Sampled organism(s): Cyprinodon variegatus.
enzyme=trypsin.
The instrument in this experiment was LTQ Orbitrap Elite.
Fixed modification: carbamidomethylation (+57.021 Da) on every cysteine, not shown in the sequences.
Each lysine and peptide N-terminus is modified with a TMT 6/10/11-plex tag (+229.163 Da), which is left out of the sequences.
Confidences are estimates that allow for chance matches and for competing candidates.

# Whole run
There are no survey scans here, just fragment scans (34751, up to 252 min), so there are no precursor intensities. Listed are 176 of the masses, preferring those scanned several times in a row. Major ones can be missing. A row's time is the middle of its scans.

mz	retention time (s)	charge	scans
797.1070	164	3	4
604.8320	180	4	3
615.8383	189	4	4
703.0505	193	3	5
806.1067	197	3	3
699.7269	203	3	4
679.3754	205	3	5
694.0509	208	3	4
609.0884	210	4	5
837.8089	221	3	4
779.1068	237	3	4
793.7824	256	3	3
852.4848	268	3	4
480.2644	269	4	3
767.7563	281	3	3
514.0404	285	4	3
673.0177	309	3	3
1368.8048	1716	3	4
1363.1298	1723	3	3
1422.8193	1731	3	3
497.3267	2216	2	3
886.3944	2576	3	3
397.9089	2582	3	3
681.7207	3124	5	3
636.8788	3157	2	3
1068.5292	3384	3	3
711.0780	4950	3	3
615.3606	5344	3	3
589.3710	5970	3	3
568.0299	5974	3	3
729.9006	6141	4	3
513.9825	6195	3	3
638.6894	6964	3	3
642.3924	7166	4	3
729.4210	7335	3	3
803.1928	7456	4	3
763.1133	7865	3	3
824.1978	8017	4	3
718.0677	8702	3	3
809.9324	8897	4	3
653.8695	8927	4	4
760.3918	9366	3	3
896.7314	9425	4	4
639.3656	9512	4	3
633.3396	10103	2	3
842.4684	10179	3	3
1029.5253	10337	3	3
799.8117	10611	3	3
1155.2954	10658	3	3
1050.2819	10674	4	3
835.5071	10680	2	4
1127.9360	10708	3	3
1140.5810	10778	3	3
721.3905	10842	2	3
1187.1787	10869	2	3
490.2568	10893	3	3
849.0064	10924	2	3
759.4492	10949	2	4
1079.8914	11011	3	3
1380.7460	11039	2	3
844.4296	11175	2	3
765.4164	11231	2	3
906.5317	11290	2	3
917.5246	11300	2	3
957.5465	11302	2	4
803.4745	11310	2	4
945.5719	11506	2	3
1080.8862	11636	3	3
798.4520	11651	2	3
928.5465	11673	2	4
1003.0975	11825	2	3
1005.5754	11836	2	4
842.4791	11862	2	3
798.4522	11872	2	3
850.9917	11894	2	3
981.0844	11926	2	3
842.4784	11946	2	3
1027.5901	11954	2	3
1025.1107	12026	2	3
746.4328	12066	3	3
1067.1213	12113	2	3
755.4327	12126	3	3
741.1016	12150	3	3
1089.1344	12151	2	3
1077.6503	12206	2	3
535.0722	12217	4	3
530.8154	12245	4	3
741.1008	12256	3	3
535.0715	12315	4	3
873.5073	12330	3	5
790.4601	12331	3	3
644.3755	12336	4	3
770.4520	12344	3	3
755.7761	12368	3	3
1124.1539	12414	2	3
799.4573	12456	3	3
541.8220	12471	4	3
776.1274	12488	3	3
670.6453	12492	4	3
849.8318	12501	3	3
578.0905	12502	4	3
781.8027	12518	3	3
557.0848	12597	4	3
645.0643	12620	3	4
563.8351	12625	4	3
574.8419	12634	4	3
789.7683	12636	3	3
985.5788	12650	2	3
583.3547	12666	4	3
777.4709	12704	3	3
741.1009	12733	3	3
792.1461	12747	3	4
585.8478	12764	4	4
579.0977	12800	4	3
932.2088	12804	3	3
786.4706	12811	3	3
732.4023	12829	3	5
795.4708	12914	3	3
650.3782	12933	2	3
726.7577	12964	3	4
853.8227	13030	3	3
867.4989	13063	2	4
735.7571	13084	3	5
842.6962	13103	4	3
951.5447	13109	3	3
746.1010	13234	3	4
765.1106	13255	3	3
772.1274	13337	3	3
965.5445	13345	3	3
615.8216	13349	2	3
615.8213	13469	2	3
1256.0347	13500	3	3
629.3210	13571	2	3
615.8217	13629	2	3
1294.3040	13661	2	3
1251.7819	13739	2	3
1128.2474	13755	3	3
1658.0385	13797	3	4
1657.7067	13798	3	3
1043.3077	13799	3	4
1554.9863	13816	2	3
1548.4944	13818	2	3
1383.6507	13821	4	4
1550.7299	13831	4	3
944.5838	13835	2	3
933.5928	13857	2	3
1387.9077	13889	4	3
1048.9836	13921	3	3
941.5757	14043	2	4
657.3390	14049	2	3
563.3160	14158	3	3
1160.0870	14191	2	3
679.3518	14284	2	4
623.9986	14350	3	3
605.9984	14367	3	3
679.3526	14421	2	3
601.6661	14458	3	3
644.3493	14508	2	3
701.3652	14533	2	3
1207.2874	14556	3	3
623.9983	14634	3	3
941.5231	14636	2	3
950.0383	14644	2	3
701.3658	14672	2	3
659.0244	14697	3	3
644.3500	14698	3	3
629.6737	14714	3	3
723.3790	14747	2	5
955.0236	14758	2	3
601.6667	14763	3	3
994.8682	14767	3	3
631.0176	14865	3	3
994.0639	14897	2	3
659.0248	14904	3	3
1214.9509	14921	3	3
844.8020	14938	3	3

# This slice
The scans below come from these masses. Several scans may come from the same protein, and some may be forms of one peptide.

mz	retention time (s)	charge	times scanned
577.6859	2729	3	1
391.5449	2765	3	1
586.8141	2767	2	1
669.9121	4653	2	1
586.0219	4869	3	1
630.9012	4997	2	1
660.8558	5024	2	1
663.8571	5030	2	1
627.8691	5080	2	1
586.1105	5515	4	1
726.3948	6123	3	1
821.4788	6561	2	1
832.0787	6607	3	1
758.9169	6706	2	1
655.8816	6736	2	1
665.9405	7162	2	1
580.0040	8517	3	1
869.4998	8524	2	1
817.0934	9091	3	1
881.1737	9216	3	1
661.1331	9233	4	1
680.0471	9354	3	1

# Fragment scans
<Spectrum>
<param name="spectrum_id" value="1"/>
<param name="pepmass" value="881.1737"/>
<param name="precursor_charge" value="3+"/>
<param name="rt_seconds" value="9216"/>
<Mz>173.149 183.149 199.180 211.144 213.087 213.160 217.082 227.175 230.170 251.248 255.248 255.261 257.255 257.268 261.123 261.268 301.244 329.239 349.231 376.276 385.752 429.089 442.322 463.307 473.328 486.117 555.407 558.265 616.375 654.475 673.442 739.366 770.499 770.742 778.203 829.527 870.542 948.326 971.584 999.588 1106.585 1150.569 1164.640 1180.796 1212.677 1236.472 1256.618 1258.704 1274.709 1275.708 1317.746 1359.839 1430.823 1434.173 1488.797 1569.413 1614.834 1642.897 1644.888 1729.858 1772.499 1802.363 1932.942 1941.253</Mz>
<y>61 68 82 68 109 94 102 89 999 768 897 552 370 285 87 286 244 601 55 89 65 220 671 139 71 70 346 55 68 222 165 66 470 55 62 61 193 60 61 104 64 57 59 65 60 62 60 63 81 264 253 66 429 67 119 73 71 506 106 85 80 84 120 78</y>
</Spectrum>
Labelled peaks: cleaved tag at 230.170, a1 at 301.244, b1 at 329.239, y1 at 376.276, y5(2+) at 385.752, b2 at 442.322, y2 at 463.307, b3 at 555.407, b4 at 654.475, y4 at 673.442, y5 at 770.499, b6 at 870.542, b7 at 999.588, y9 at 1317.746, y10 at 1430.823, y12 at 1642.897
Proposed peptides:
  VLIVTDEPDLPYMRPPLSK - 0.99
Protein: Apoptosis-inducing factor 1, mitochondrial (A0A3Q2GLN5)

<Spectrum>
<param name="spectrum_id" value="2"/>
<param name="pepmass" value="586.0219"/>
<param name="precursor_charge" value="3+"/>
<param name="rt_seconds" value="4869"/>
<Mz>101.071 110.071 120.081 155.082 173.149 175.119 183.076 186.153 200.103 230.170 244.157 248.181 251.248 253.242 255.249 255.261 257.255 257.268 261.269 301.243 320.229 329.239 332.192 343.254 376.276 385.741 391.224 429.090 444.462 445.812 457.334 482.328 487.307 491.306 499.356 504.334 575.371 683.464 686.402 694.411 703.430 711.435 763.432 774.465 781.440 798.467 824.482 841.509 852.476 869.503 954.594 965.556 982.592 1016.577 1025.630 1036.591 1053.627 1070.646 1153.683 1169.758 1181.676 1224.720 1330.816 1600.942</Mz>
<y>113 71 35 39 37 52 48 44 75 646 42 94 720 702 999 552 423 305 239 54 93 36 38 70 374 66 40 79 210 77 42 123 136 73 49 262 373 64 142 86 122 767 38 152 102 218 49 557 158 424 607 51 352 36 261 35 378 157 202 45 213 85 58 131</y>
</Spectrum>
Labelled peaks: immonium Q at 101.071, cleaved tag at 230.170, y2-17(2+) at 244.157, b1 at 343.254, y1 at 376.276, b5-17(2+) at 391.224, b2-17 at 482.328, y2-17 at 487.307, b2 at 499.356, y2 at 504.334, y3 at 575.371, y4-17 at 686.402, b4-17 at 694.411, y4 at 703.430, b4 at 711.435, y5 at 774.465, b5-17 at 781.440, b5 at 798.467, a6 at 841.509, b6-17 at 852.476, b6 at 869.503, a7 at 954.594, b7-17 at 965.556, b7 at 982.592, a8 at 1025.630, b8-17 at 1036.591, b8 at 1053.627, a9 at 1153.683, b9 at 1181.676
Proposed peptides:
  LRPDSALAQAQK - 0.99
Protein: Mitochondrial import receptor subunit TOM70 (A0A3Q2E7Z0)

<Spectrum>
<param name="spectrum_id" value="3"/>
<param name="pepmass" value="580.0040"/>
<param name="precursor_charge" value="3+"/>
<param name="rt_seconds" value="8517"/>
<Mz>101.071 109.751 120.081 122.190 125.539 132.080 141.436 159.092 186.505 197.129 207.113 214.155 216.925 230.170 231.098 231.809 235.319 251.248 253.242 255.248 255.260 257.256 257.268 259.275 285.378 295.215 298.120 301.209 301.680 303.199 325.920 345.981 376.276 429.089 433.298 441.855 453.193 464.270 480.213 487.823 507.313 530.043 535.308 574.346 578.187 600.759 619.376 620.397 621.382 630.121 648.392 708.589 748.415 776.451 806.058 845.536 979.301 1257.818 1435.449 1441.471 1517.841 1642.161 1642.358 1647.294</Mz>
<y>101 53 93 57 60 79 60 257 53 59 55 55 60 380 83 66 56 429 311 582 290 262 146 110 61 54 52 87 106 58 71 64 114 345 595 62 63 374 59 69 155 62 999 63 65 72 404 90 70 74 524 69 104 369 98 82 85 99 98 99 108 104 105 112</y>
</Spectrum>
Labelled peaks: immonium Q at 101.071, immonium W at 159.092, cleaved tag at 230.170, int TE at 231.098, b1 at 301.209, y3-17(2+) at 301.680, y1 at 376.276, y2 at 433.298, b2 at 464.270, a3 at 507.313, b3 at 535.308, y3 at 619.376, a4 at 620.397, b4 at 648.392, y4 at 748.415, b5 at 776.451
Proposed peptides:
  AYALQLTEWGK - 0.99
Protein: Protein kinase C and casein kinase substrate in neurons 2 (A0A3Q2GI56)

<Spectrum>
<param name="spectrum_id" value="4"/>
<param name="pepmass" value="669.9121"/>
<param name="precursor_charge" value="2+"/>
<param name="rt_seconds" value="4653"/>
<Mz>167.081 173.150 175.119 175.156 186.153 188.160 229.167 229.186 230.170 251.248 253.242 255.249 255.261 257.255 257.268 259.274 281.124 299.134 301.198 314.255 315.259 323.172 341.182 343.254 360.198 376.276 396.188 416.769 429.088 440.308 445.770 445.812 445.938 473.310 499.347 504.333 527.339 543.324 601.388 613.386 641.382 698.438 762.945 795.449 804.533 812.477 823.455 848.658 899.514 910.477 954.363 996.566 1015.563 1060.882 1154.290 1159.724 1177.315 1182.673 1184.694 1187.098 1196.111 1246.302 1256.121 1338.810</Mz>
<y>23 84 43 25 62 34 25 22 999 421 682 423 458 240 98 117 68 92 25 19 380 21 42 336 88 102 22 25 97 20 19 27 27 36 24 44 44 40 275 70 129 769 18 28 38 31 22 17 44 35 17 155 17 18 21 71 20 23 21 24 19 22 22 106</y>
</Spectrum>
Labelled peaks: cleaved tag at 230.170, int PSN-18 at 281.124, int PSN at 299.134, a1 at 315.259, int PPQ at 323.172, b1 at 343.254, y1 at 376.276, int PSNP at 396.188, b2 at 440.308, a3 at 499.347, y2 at 504.333, b3 at 527.339, y3 at 601.388, a4 at 613.386, b4 at 641.382, y4 at 698.438, y5-17 at 795.449, y5 at 812.477, y6 at 899.514, y7 at 996.566, prec at 1338.810
Proposed peptides:
  LPSNPPQK - 0.99
Protein: Phytanoyl-CoA dioxygenase, peroxisomal (A0A3Q2DMJ9)

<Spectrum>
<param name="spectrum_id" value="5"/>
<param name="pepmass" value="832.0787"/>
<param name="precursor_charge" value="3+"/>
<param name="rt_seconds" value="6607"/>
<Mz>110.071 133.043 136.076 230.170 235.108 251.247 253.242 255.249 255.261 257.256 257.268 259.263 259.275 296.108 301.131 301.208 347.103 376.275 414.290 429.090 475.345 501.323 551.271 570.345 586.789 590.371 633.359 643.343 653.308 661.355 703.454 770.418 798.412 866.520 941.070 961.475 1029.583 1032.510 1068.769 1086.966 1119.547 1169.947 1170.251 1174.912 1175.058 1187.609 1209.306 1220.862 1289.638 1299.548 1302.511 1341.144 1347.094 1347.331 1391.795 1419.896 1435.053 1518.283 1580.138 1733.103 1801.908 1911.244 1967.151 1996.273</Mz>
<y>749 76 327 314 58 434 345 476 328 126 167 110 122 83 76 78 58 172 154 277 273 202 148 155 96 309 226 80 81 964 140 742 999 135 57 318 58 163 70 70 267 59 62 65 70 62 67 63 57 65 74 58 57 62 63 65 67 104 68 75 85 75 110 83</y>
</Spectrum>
Labelled peaks: immonium H at 110.071, immonium C(cam) at 133.043, immonium Y at 136.076, cleaved tag at 230.170, int YA at 235.108, int HY at 301.131, b1 at 301.208, int ADC at 347.103, y1 at 376.275, b2 at 414.290, y2 at 475.345, b3 at 501.323, b8-18(2+) at 551.271, b9-18(2+) at 586.789, y3 at 590.371, a4 at 633.359, b4-18 at 643.343, b10(2+) at 653.308, b4 at 661.355, y4 at 703.454, a5 at 770.418, b5 at 798.412, y5 at 866.520, b6 at 961.475, y6 at 1029.583, b7 at 1032.510, b8 at 1119.547
Proposed peptides:
  AISCHYASADCYYIDVK - 0.99
Protein: Phytanoyl-CoA dioxygenase, peroxisomal (A0A3Q2DMJ9)

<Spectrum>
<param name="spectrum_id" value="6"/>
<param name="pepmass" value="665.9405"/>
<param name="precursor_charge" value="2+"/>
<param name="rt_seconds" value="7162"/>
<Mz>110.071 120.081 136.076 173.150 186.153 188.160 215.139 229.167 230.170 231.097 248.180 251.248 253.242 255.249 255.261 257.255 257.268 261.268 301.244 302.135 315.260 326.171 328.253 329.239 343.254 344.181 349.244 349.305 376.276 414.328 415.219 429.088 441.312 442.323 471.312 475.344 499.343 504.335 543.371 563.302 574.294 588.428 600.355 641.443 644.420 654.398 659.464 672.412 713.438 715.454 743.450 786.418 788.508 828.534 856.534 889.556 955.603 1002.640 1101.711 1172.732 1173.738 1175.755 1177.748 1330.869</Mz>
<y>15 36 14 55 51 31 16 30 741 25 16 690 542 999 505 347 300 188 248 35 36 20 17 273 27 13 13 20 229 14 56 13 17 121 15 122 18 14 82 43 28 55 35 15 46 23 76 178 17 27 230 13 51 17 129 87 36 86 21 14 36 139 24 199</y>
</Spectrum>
Labelled peaks: cleaved tag at 230.170, a1 at 301.244, int TEA at 302.135, int LTE-18 at 326.171, b1 at 329.239, int LTE at 344.181, y1 at 376.276, a2 at 414.328, int LTEA at 415.219, b2 at 442.323, y2 at 475.344, b3 at 543.371, y3 at 588.428, a4 at 644.420, b4-18 at 654.398, y4 at 659.464, b4 at 672.412, a5 at 715.454, b5 at 743.450, y5 at 788.508, a6 at 828.534, b6 at 856.534, y6 at 889.556, b7 at 955.603, y7 at 1002.640, prec at 1330.869
Proposed peptides:
  VLTEALVK - 0.99
Protein: Apoptosis-inducing factor 1, mitochondrial (A0A3Q2GLN5)

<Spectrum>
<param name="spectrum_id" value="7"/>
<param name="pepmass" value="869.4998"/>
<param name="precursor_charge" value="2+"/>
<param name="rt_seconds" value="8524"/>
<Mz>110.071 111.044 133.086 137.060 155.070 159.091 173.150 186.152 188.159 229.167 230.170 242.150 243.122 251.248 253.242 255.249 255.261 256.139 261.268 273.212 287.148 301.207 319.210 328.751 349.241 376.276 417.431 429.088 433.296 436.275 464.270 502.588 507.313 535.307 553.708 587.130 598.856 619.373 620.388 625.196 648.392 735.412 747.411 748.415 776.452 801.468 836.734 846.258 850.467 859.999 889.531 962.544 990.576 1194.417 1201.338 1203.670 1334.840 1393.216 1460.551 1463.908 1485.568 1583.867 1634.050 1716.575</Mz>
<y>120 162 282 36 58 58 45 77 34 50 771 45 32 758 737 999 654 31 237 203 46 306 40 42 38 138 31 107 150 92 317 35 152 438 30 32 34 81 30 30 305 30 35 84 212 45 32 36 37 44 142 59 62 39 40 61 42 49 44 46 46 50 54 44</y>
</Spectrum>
Same neutral mass as scan 3, in a different charge state and at about the same time. Shared peaks include that scan's b2, b3, b4, b5, y1, y2, y3 and y4.
Labelled peaks: immonium W at 159.091, cleaved tag at 230.170, a1 at 273.212, b1 at 301.207, y1 at 376.276, y2 at 433.296, a2 at 436.275, b2 at 464.270, a3 at 507.313, b3 at 535.307, y3 at 619.373, b4 at 648.392, y4 at 748.415, b5 at 776.452, b6 at 889.531, y6 at 962.544, b7 at 990.576, y8 at 1203.670
Proposed peptides:
  AYALQLTEWGK - 0.99
Protein: Protein kinase C and casein kinase substrate in neurons 2 (A0A3Q2GI56)

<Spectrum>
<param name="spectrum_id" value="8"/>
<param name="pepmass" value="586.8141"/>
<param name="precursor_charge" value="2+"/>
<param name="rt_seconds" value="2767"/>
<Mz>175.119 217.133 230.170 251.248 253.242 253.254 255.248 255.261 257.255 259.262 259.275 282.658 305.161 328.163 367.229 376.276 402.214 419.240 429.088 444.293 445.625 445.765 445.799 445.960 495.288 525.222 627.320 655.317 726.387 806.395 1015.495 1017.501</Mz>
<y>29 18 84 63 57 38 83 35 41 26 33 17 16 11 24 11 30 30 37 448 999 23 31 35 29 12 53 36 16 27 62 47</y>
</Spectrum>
Labelled peaks: y1 at 175.119, cleaved tag at 230.170, y2-17 at 305.161, b1 at 367.229, y3-17 at 402.214, y3 at 419.240, b2 at 495.288, a3 at 627.320, b3 at 655.317, y6 at 806.395
Proposed peptides:
  HQCVPFR - 0.90
Protein: Large ribosomal subunit protein uL22 (A0A3Q2DDY3)

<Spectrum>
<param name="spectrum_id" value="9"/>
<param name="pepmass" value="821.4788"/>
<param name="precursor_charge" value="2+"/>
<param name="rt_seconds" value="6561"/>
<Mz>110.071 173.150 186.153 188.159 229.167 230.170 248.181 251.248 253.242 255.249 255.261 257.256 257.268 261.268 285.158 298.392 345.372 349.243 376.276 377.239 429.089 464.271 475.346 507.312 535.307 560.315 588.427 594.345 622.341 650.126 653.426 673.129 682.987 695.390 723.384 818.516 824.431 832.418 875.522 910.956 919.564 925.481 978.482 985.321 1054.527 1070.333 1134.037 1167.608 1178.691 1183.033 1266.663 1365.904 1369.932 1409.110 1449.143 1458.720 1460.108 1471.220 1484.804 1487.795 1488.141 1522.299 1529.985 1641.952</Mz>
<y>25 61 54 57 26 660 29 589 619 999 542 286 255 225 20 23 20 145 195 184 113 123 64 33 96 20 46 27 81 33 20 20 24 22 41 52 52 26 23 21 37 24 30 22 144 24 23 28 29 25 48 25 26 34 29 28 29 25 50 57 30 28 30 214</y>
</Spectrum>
Labelled peaks: cleaved tag at 230.170, a1 at 349.243, y1 at 376.276, b1 at 377.239, b2 at 464.271, y2 at 475.346, a3 at 507.312, b3 at 535.307, y3 at 588.427, a4 at 594.345, b4 at 622.341, a5 at 695.390, b5 at 723.384, y5 at 818.516, b6 at 824.431, y6 at 919.564, b7 at 925.481, b8 at 1054.527, b9 at 1167.608, y9 at 1178.691, b10 at 1266.663, prec at 1641.952
Proposed peptides:
  FSASTTTELVK - 0.99
Protein: Junctional adhesion molecule A (A0A3Q2EJB5)

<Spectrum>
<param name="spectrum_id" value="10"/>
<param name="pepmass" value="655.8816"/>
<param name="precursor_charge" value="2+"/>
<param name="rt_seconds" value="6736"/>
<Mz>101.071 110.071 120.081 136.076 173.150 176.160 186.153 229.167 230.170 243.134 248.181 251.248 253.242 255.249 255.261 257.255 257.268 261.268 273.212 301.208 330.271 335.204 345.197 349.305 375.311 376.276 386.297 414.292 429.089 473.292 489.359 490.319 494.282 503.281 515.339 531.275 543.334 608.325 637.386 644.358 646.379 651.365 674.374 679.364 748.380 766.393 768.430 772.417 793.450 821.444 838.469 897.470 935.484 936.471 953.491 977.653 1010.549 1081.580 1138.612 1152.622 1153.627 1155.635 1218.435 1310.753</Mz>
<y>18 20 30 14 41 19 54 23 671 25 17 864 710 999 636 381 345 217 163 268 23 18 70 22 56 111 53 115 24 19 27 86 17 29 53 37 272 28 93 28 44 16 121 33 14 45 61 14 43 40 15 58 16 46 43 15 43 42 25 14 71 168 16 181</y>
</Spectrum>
Labelled peaks: immonium F at 120.081, cleaved tag at 230.170, a1 at 273.212, b1 at 301.208, y1 at 376.276, a2 at 386.297, b2 at 414.292, y2-17 at 473.292, y2 at 490.319, a3 at 515.339, b3 at 543.334, y3 at 637.386, a4 at 646.379, b4 at 674.374, y4 at 768.430, a5 at 793.450, b5 at 821.444, y5 at 897.470, b6 at 935.484, y6 at 1010.549, prec at 1310.753
Proposed peptides:
  AIEMFNK - 0.99
Protein: Mitochondrial import receptor subunit TOM70 (A0A3Q2E7Z0)

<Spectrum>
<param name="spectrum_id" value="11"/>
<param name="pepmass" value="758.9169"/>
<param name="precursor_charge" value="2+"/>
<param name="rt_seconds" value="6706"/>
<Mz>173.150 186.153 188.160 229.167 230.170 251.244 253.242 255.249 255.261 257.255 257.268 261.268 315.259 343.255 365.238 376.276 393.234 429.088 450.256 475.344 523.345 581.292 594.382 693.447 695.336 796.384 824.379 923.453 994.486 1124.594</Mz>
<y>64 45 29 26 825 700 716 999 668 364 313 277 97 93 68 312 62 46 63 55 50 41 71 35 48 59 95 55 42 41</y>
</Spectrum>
Labelled peaks: cleaved tag at 230.170, a1 at 365.238, y1 at 376.276, b1 at 393.234, b2 at 450.256, y2 at 523.345, b3 at 581.292, y3 at 594.382, y4 at 693.447, b4 at 695.336, a5 at 796.384, b5 at 824.379, b6 at 923.453, b7 at 994.486, y8 at 1124.594
Proposed peptides:
  YGMNEVAFK - 0.99
Protein: Phytanoyl-CoA dioxygenase, peroxisomal (A0A3Q2DMJ9)

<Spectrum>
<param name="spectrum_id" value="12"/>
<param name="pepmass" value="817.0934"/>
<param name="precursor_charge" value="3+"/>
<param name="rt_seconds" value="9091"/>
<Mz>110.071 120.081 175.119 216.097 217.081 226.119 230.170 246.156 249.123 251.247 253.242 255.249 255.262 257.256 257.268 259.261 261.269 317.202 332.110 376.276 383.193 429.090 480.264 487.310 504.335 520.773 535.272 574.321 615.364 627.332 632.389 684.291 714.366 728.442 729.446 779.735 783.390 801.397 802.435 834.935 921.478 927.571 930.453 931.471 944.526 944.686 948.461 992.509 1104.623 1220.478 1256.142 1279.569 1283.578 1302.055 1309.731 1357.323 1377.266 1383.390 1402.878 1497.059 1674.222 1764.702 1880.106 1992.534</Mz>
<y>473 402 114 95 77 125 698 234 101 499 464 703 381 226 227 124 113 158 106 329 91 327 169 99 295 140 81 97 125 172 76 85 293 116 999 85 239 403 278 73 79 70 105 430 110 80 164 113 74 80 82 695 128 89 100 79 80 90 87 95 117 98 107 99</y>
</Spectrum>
Labelled peaks: immonium F at 120.081, cleaved tag at 230.170, b1 at 317.202, int TDD at 332.110, y1 at 376.276, b2 at 480.264, y2-17 at 487.310, y2 at 504.335, y3-17 at 615.364, b3 at 627.332, y3 at 632.389, b4 at 714.366, y4 at 729.446, b5-18 at 783.390, b5 at 801.397, b6-18 at 930.453, y6 at 944.526, b6 at 948.461, b9 at 1279.569
Proposed peptides:
  SYFSSFTDDIISQPQQK - 0.99
Protein: Mitochondrial import receptor subunit TOM70 (A0A3Q2E7Z0)
Another precursor seems to contribute: ICALDEHVCMAFAGLTADAR/3 at m/z 817.40, with y1 at 175.119, y2 at 246.156, b3 at 574.321, b5 at 802.435, y9 at 921.478, b6 at 931.471, y10 at 992.509, y12 at 1283.578

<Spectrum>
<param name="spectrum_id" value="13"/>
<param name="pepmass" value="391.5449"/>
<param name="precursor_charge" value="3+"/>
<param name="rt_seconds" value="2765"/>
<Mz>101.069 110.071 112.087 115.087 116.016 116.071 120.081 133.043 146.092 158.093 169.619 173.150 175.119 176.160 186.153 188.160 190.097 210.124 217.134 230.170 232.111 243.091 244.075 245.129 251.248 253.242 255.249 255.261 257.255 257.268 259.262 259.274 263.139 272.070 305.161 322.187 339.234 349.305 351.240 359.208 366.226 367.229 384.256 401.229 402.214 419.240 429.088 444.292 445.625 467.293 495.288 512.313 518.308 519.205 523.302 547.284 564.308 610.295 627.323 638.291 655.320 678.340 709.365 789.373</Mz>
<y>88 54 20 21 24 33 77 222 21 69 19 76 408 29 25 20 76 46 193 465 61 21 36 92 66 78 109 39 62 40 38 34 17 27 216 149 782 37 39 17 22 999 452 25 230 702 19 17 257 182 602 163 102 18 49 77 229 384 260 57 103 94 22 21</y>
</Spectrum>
Same neutral mass as scan 8, in a different charge state and at about the same time. The peaks in common include scan 8's b1, b2, b3, y1 and y3.
Labelled peaks: immonium H at 110.071, immonium R-17 at 112.087, immonium F at 120.081, immonium C(cam) at 133.043, y1-17 at 158.093, y1 at 175.119, y3(2+) at 210.124, int PF-28 at 217.134, cleaved tag at 230.170, int PF at 245.129, y2-17 at 305.161, y2 at 322.187, a1 at 339.234, b1 at 367.229, y3-18 at 401.229, y3-17 at 402.214, y3 at 419.240, a2 at 467.293, b2 at 495.288, y4 at 518.308, a3 at 627.323, b3-17 at 638.291, b3 at 655.320, y5 at 678.340, y6-17 at 789.373
Proposed peptides:
  HQCVPFR - 0.99
Protein: Large ribosomal subunit protein uL22 (A0A3Q2DDY3)

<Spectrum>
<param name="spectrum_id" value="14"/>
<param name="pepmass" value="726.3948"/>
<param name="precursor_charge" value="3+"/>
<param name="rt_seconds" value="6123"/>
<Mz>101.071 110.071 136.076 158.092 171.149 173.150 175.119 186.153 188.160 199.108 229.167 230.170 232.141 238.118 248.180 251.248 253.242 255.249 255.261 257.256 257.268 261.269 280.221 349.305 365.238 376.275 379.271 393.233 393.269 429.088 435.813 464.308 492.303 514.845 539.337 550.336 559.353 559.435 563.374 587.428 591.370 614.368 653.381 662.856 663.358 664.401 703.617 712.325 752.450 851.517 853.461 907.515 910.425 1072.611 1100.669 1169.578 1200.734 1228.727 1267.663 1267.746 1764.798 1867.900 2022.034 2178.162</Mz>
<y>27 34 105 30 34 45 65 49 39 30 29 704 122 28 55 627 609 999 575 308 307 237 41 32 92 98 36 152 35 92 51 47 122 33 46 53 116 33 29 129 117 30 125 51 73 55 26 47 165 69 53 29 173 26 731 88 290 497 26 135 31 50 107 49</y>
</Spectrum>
Labelled peaks: immonium Y at 136.076, y1-17 at 158.092, y1 at 175.119, cleaved tag at 230.170, y2 at 232.141, a1 at 365.238, b1 at 393.233, a2 at 464.308, b2 at 492.303, a3 at 563.374, b3 at 591.370, y10(2+) at 662.856, y10(2+) iso1 at 663.358, y6 at 712.325, b5 at 853.461, y8 at 910.425, b7 at 1267.746
Proposed peptides:
  YVVFDGKPTSTYEGR - 0.90
Protein: Junctional adhesion molecule A (A0A3Q2EJB5)

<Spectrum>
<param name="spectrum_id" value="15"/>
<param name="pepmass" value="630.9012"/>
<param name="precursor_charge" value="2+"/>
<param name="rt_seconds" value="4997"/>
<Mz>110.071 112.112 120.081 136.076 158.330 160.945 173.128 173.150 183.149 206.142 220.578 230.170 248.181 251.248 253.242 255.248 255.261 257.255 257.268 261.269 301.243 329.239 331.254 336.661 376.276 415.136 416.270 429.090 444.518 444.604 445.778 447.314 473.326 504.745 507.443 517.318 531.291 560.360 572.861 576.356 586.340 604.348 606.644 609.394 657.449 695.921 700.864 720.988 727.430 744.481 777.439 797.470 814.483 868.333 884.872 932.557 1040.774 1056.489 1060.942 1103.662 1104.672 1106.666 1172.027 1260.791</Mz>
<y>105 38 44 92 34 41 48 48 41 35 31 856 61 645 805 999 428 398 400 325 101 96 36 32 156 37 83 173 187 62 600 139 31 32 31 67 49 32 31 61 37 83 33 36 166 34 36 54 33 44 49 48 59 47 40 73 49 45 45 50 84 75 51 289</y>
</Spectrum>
Labelled peaks: cleaved tag at 230.170, a1 at 301.243, b1 at 329.239, y1 at 376.276, b2 at 416.270, y2 at 447.314, b3 at 517.318, a4 at 576.356, b4-18 at 586.340, b4 at 604.348, y4 at 657.449, y5 at 744.481, b6 at 814.483, y7 at 932.557, prec at 1260.791
Proposed peptides:
  VSTSPLAK - 0.90
Protein: Thioredoxin-related transmembrane protein 2a (A0A3Q2EFI5)

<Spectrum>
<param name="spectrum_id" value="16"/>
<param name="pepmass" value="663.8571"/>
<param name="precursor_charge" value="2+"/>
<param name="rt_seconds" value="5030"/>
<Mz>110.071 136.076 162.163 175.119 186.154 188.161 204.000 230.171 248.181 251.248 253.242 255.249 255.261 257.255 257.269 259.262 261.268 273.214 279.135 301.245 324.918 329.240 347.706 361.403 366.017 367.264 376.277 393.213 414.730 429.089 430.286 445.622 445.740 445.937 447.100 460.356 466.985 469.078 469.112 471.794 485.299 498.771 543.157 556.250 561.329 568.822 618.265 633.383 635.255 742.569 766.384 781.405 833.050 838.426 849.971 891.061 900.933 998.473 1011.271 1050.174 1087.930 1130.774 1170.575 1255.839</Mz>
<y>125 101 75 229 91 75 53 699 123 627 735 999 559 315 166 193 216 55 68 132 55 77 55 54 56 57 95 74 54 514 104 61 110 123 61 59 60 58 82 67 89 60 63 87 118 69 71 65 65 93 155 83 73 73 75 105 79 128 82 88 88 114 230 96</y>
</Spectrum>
Labelled peaks: immonium Y at 136.076, y1 at 175.119, cleaved tag at 230.171, a1 at 301.245, b1 at 329.240, b2 at 430.286, b3 at 561.329, y7 at 766.384, b5 at 781.405, b6 at 838.426, y9 at 998.473
Proposed peptides:
  VTMYGGSNLR - 0.80
  anything else - 0.20
Protein: Junctional adhesion molecule A (A0A3Q2EJB5), if the peptide is right

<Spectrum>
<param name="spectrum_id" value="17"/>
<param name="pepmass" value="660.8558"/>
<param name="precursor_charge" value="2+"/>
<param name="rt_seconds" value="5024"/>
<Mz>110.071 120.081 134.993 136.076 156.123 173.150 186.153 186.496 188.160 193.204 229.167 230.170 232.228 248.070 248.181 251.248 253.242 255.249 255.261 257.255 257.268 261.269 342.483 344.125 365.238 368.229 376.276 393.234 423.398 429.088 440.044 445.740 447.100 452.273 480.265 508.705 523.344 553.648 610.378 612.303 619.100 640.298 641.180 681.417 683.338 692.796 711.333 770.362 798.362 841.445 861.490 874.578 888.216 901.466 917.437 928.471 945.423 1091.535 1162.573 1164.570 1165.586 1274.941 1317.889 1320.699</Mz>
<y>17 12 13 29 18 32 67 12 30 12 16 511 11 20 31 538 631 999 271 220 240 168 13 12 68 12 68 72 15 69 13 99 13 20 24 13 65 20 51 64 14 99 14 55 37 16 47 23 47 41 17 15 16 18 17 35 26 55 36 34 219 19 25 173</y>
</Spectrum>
Labelled peaks: immonium F at 120.081, immonium Y at 136.076, cleaved tag at 230.170, a1 at 365.238, y1 at 376.276, b1 at 393.234, a2 at 452.273, b2 at 480.265, y2 at 523.344, y3 at 610.378, a3 at 612.303, b3 at 640.298, y4 at 681.417, a4 at 683.338, b4 at 711.333, b5 at 798.362, y5 at 841.445, a6 at 917.437, y6 at 928.471, b6 at 945.423, prec at 1320.699
Proposed peptides:
  YSCASFK - 0.90
Protein: Heterogeneous nuclear ribonucleoprotein Ub (A0A3Q2CDJ7)

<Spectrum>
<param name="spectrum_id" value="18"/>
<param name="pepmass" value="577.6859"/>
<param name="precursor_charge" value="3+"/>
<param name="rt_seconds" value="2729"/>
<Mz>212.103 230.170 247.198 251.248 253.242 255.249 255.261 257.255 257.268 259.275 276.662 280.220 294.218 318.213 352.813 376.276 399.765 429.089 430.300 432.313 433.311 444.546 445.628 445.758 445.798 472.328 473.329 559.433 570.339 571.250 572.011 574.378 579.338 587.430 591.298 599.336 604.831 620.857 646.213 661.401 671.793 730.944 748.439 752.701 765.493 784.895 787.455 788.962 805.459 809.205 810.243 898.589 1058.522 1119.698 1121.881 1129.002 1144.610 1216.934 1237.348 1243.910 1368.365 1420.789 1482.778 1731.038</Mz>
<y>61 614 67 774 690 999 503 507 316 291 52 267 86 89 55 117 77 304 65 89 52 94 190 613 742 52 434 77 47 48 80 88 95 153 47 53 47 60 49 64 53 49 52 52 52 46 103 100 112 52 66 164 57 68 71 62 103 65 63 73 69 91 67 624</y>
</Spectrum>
Labelled peaks: cleaved tag at 230.170, b1(2+) at 294.218, y1 at 376.276, b3(2+) at 399.765, y2 at 473.329, a1 at 559.433, b7-18(2+) at 570.339, prec-17(3+) at 572.011, y3 at 574.378, b7(2+) at 579.338, b1 at 587.430, b8-18(2+) at 620.857, y4 at 661.401, y5 at 748.439, y6-18 at 787.455, y6 at 805.459, y9 at 1144.610, prec at 1731.038
Proposed peptides:
  KPNQGSSTPK - 0.99
Protein: Heterogeneous nuclear ribonucleoprotein Ub (A0A3Q2CDJ7)

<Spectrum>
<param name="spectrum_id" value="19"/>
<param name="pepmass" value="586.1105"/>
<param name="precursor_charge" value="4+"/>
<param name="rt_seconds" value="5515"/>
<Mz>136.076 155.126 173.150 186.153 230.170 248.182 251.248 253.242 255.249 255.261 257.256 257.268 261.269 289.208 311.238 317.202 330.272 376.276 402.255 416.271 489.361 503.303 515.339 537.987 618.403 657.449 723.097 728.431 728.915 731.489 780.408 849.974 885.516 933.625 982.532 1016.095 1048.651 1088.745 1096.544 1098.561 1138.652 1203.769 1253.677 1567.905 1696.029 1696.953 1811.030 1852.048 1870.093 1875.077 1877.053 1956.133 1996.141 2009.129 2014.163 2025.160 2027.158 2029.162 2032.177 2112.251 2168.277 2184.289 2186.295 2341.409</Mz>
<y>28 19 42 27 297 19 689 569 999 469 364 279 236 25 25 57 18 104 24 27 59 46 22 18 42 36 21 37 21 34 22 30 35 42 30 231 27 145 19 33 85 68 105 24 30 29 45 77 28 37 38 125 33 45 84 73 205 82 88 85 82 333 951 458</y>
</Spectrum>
Labelled peaks: immonium Y at 136.076, cleaved tag at 230.170, a1 at 289.208, b1 at 317.202, y1 at 376.276, b2 at 416.271, y2 at 489.361, b3 at 503.303, y3 at 618.403, y4 at 731.489, y5 at 1088.745, b6 at 1138.652, y6 at 1203.769, b7 at 1253.677, prec at 2341.409
Proposed peptides:
  SVSYKDDKLEIK - 0.90
Protein: Apoptosis-inducing factor 1, mitochondrial (A0A3Q2GLN5)

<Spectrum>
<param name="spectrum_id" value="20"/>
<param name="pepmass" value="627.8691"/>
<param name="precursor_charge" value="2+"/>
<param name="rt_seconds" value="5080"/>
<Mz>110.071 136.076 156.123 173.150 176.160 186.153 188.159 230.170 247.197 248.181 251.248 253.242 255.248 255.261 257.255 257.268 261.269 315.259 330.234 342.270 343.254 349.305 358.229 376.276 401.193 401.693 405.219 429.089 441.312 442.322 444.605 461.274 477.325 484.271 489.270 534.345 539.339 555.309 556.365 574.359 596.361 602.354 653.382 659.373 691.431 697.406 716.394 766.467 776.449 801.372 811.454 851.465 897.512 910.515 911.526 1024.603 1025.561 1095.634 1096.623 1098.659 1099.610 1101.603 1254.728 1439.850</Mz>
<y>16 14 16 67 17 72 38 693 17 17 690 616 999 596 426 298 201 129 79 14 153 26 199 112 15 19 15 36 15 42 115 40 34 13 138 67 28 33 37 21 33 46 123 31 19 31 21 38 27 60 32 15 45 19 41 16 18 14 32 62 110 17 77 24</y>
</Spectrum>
Labelled peaks: immonium Y at 136.076, cleaved tag at 230.170, a1 at 330.234, b1 at 358.229, y1 at 376.276, a2 at 461.274, b2 at 489.270, y2 at 539.339, a3 at 574.359, y3 at 596.361, b3 at 602.354, y4 at 653.382, b4 at 659.373, b5 at 716.394, y5 at 766.467, y6 at 897.512, prec at 1254.728
Proposed peptides:
  QMIGGYK - 0.90
Protein: Protein kinase C and casein kinase substrate in neurons 2 (A0A3Q2GI56)

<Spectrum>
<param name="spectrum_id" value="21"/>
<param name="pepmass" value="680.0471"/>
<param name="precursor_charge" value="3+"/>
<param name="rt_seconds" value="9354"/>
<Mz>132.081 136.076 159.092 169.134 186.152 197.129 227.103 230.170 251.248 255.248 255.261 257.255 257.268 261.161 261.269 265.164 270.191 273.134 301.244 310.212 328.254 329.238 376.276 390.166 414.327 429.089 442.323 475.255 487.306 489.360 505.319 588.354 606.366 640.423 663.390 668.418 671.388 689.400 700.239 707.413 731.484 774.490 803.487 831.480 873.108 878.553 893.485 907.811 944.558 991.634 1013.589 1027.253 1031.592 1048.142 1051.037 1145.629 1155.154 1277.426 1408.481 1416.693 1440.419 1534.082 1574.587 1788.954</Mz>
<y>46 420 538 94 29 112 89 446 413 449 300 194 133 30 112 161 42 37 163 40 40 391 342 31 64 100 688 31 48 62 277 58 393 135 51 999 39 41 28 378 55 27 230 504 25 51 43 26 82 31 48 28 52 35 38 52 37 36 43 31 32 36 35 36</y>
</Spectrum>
Labelled peaks: immonium Y at 136.076, immonium W at 159.092, int PE at 227.103, cleaved tag at 230.170, a1 at 301.244, b1 at 329.238, y1 at 376.276, int PEY at 390.166, a2 at 414.327, b2 at 442.323, y2-18 at 487.306, y2 at 505.319, y3-18 at 588.354, y3 at 606.366, a4 at 640.423, b4 at 668.418, y4-18 at 689.400, y4 at 707.413, a5 at 803.487, b5 at 831.480, y5 at 893.485, b6 at 944.558, b7-18 at 1013.589, b7 at 1031.592, b8 at 1145.629
Proposed peptides:
  VLPEYLSNWTTEK - 0.99
Protein: Apoptosis-inducing factor 1, mitochondrial (A0A3Q2GLN5)

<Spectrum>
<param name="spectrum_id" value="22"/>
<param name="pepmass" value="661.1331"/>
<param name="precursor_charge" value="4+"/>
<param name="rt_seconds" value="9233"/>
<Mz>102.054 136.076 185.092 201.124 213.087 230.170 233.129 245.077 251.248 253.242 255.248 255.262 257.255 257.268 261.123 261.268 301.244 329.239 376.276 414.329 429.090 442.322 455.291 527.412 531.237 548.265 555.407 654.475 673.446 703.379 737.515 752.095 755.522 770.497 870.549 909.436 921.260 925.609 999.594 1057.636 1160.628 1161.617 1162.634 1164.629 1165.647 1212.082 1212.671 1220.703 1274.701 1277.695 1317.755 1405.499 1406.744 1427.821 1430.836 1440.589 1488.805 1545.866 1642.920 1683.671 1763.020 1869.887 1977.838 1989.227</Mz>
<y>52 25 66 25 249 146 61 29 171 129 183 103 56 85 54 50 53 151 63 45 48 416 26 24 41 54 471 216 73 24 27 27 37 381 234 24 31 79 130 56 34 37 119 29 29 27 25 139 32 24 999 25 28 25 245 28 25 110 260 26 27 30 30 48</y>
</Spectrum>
The same neutral mass as scan 1, at another charge and at about the same time. Shared peaks include that scan's b6, b7, y1, y4, y5, y9, y10 and y12.
Labelled peaks: immonium E at 102.054, immonium Y at 136.076, int PD-28 at 185.092, int VT at 201.124, int PD at 213.087, cleaved tag at 230.170, int PY-28 at 233.129, int DE at 245.077, int PY at 261.123, a1 at 301.244, b1 at 329.239, y1 at 376.276, a2 at 414.329, b2 at 442.322, y6-17(2+) at 455.291, a3 at 527.412, int PYMR at 548.265, b3 at 555.407, b4 at 654.475, y4 at 673.446, b5-18 at 737.515, b5 at 755.522, y5 at 770.497, b6 at 870.549, b7 at 999.594, y7 at 1057.636, y8 at 1220.703, y9 at 1317.755, y10 at 1430.836, y11 at 1545.866, y12 at 1642.920
Proposed peptides:
  VLIVTDEPDLPYMRPPLSK - 0.99
Protein: Apoptosis-inducing factor 1, mitochondrial (A0A3Q2GLN5)

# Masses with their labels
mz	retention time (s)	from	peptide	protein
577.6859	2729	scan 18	KPNQGSSTPK	Heterogeneous nuclear ribonucleoprotein Ub (A0A3Q2CDJ7)
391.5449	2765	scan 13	HQCVPFR	Large ribosomal subunit protein uL22 (A0A3Q2DDY3)
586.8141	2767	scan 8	HQCVPFR	Large ribosomal subunit protein uL22 (A0A3Q2DDY3)
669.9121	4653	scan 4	LPSNPPQK	Phytanoyl-CoA dioxygenase, peroxisomal (A0A3Q2DMJ9)
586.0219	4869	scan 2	LRPDSALAQAQK	Mitochondrial import receptor subunit TOM70 (A0A3Q2E7Z0)
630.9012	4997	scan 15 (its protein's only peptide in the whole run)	VSTSPLAK	Thioredoxin-related transmembrane protein 2a (A0A3Q2EFI5) (rests on one peptide)
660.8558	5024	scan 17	YSCASFK	Heterogeneous nuclear ribonucleoprotein Ub (A0A3Q2CDJ7)
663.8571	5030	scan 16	VTMYGGSNLR (uncertain)	Junctional adhesion molecule A (A0A3Q2EJB5), if the peptide is right
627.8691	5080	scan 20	QMIGGYK	Protein kinase C and casein kinase substrate in neurons 2 (A0A3Q2GI56)
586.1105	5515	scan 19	SVSYKDDKLEIK	Apoptosis-inducing factor 1, mitochondrial (A0A3Q2GLN5)
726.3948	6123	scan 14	YVVFDGKPTSTYEGR	Junctional adhesion molecule A (A0A3Q2EJB5)
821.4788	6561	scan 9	FSASTTTELVK	Junctional adhesion molecule A (A0A3Q2EJB5)
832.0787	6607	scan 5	AISCHYASADCYYIDVK	Phytanoyl-CoA dioxygenase, peroxisomal (A0A3Q2DMJ9)
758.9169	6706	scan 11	YGMNEVAFK	Phytanoyl-CoA dioxygenase, peroxisomal (A0A3Q2DMJ9)
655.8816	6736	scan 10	AIEMFNK	Mitochondrial import receptor subunit TOM70 (A0A3Q2E7Z0)
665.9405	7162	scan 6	VLTEALVK	Apoptosis-inducing factor 1, mitochondrial (A0A3Q2GLN5)
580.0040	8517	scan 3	AYALQLTEWGK	Protein kinase C and casein kinase substrate in neurons 2 (A0A3Q2GI56)
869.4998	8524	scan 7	AYALQLTEWGK	Protein kinase C and casein kinase substrate in neurons 2 (A0A3Q2GI56)
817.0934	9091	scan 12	SYFSSFTDDIISQPQQK	Mitochondrial import receptor subunit TOM70 (A0A3Q2E7Z0)
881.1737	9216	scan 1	VLIVTDEPDLPYMRPPLSK	Apoptosis-inducing factor 1, mitochondrial (A0A3Q2GLN5)
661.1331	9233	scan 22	VLIVTDEPDLPYMRPPLSK	Apoptosis-inducing factor 1, mitochondrial (A0A3Q2GLN5)
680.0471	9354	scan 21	VLPEYLSNWTTEK	Apoptosis-inducing factor 1, mitochondrial (A0A3Q2GLN5)

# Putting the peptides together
- Scans 1, 6, 19, 21 and 22: 4 peptides of Apoptosis-inducing factor 1, mitochondrial (A0A3Q2GLN5). These scans cover residues 189-207, 373-385 and 393-412 of its 640 residues.
- Scans 2, 10 and 12: 3 peptides of Mitochondrial import receptor subunit TOM70 (A0A3Q2E7Z0). These scans cover residues 229-245, 400-411 and 534-540 of its 578 residues.
- Scans 3, 7 and 20: 2 peptides of Protein kinase C and casein kinase substrate in neurons 2 (A0A3Q2GI56). These scans cover residues 53-63 and 122-128 of its 502 residues.
- Scans 4, 5 and 11: 3 peptides of Phytanoyl-CoA dioxygenase, peroxisomal (A0A3Q2DMJ9). These scans cover residues 32-39, 273-289 and 308-316 of its 333 residues.
- Scans 9 and 14: 2 peptides of Junctional adhesion molecule A (A0A3Q2EJB5). These scans cover residues 20-30 and 66-80 of its 298 residues. Scan 16 may belong here too.
- Scans 17 and 18: 2 peptides of Heterogeneous nuclear ribonucleoprotein Ub (A0A3Q2CDJ7). These scans cover residues 172-178 and 579-588 of its 747 residues.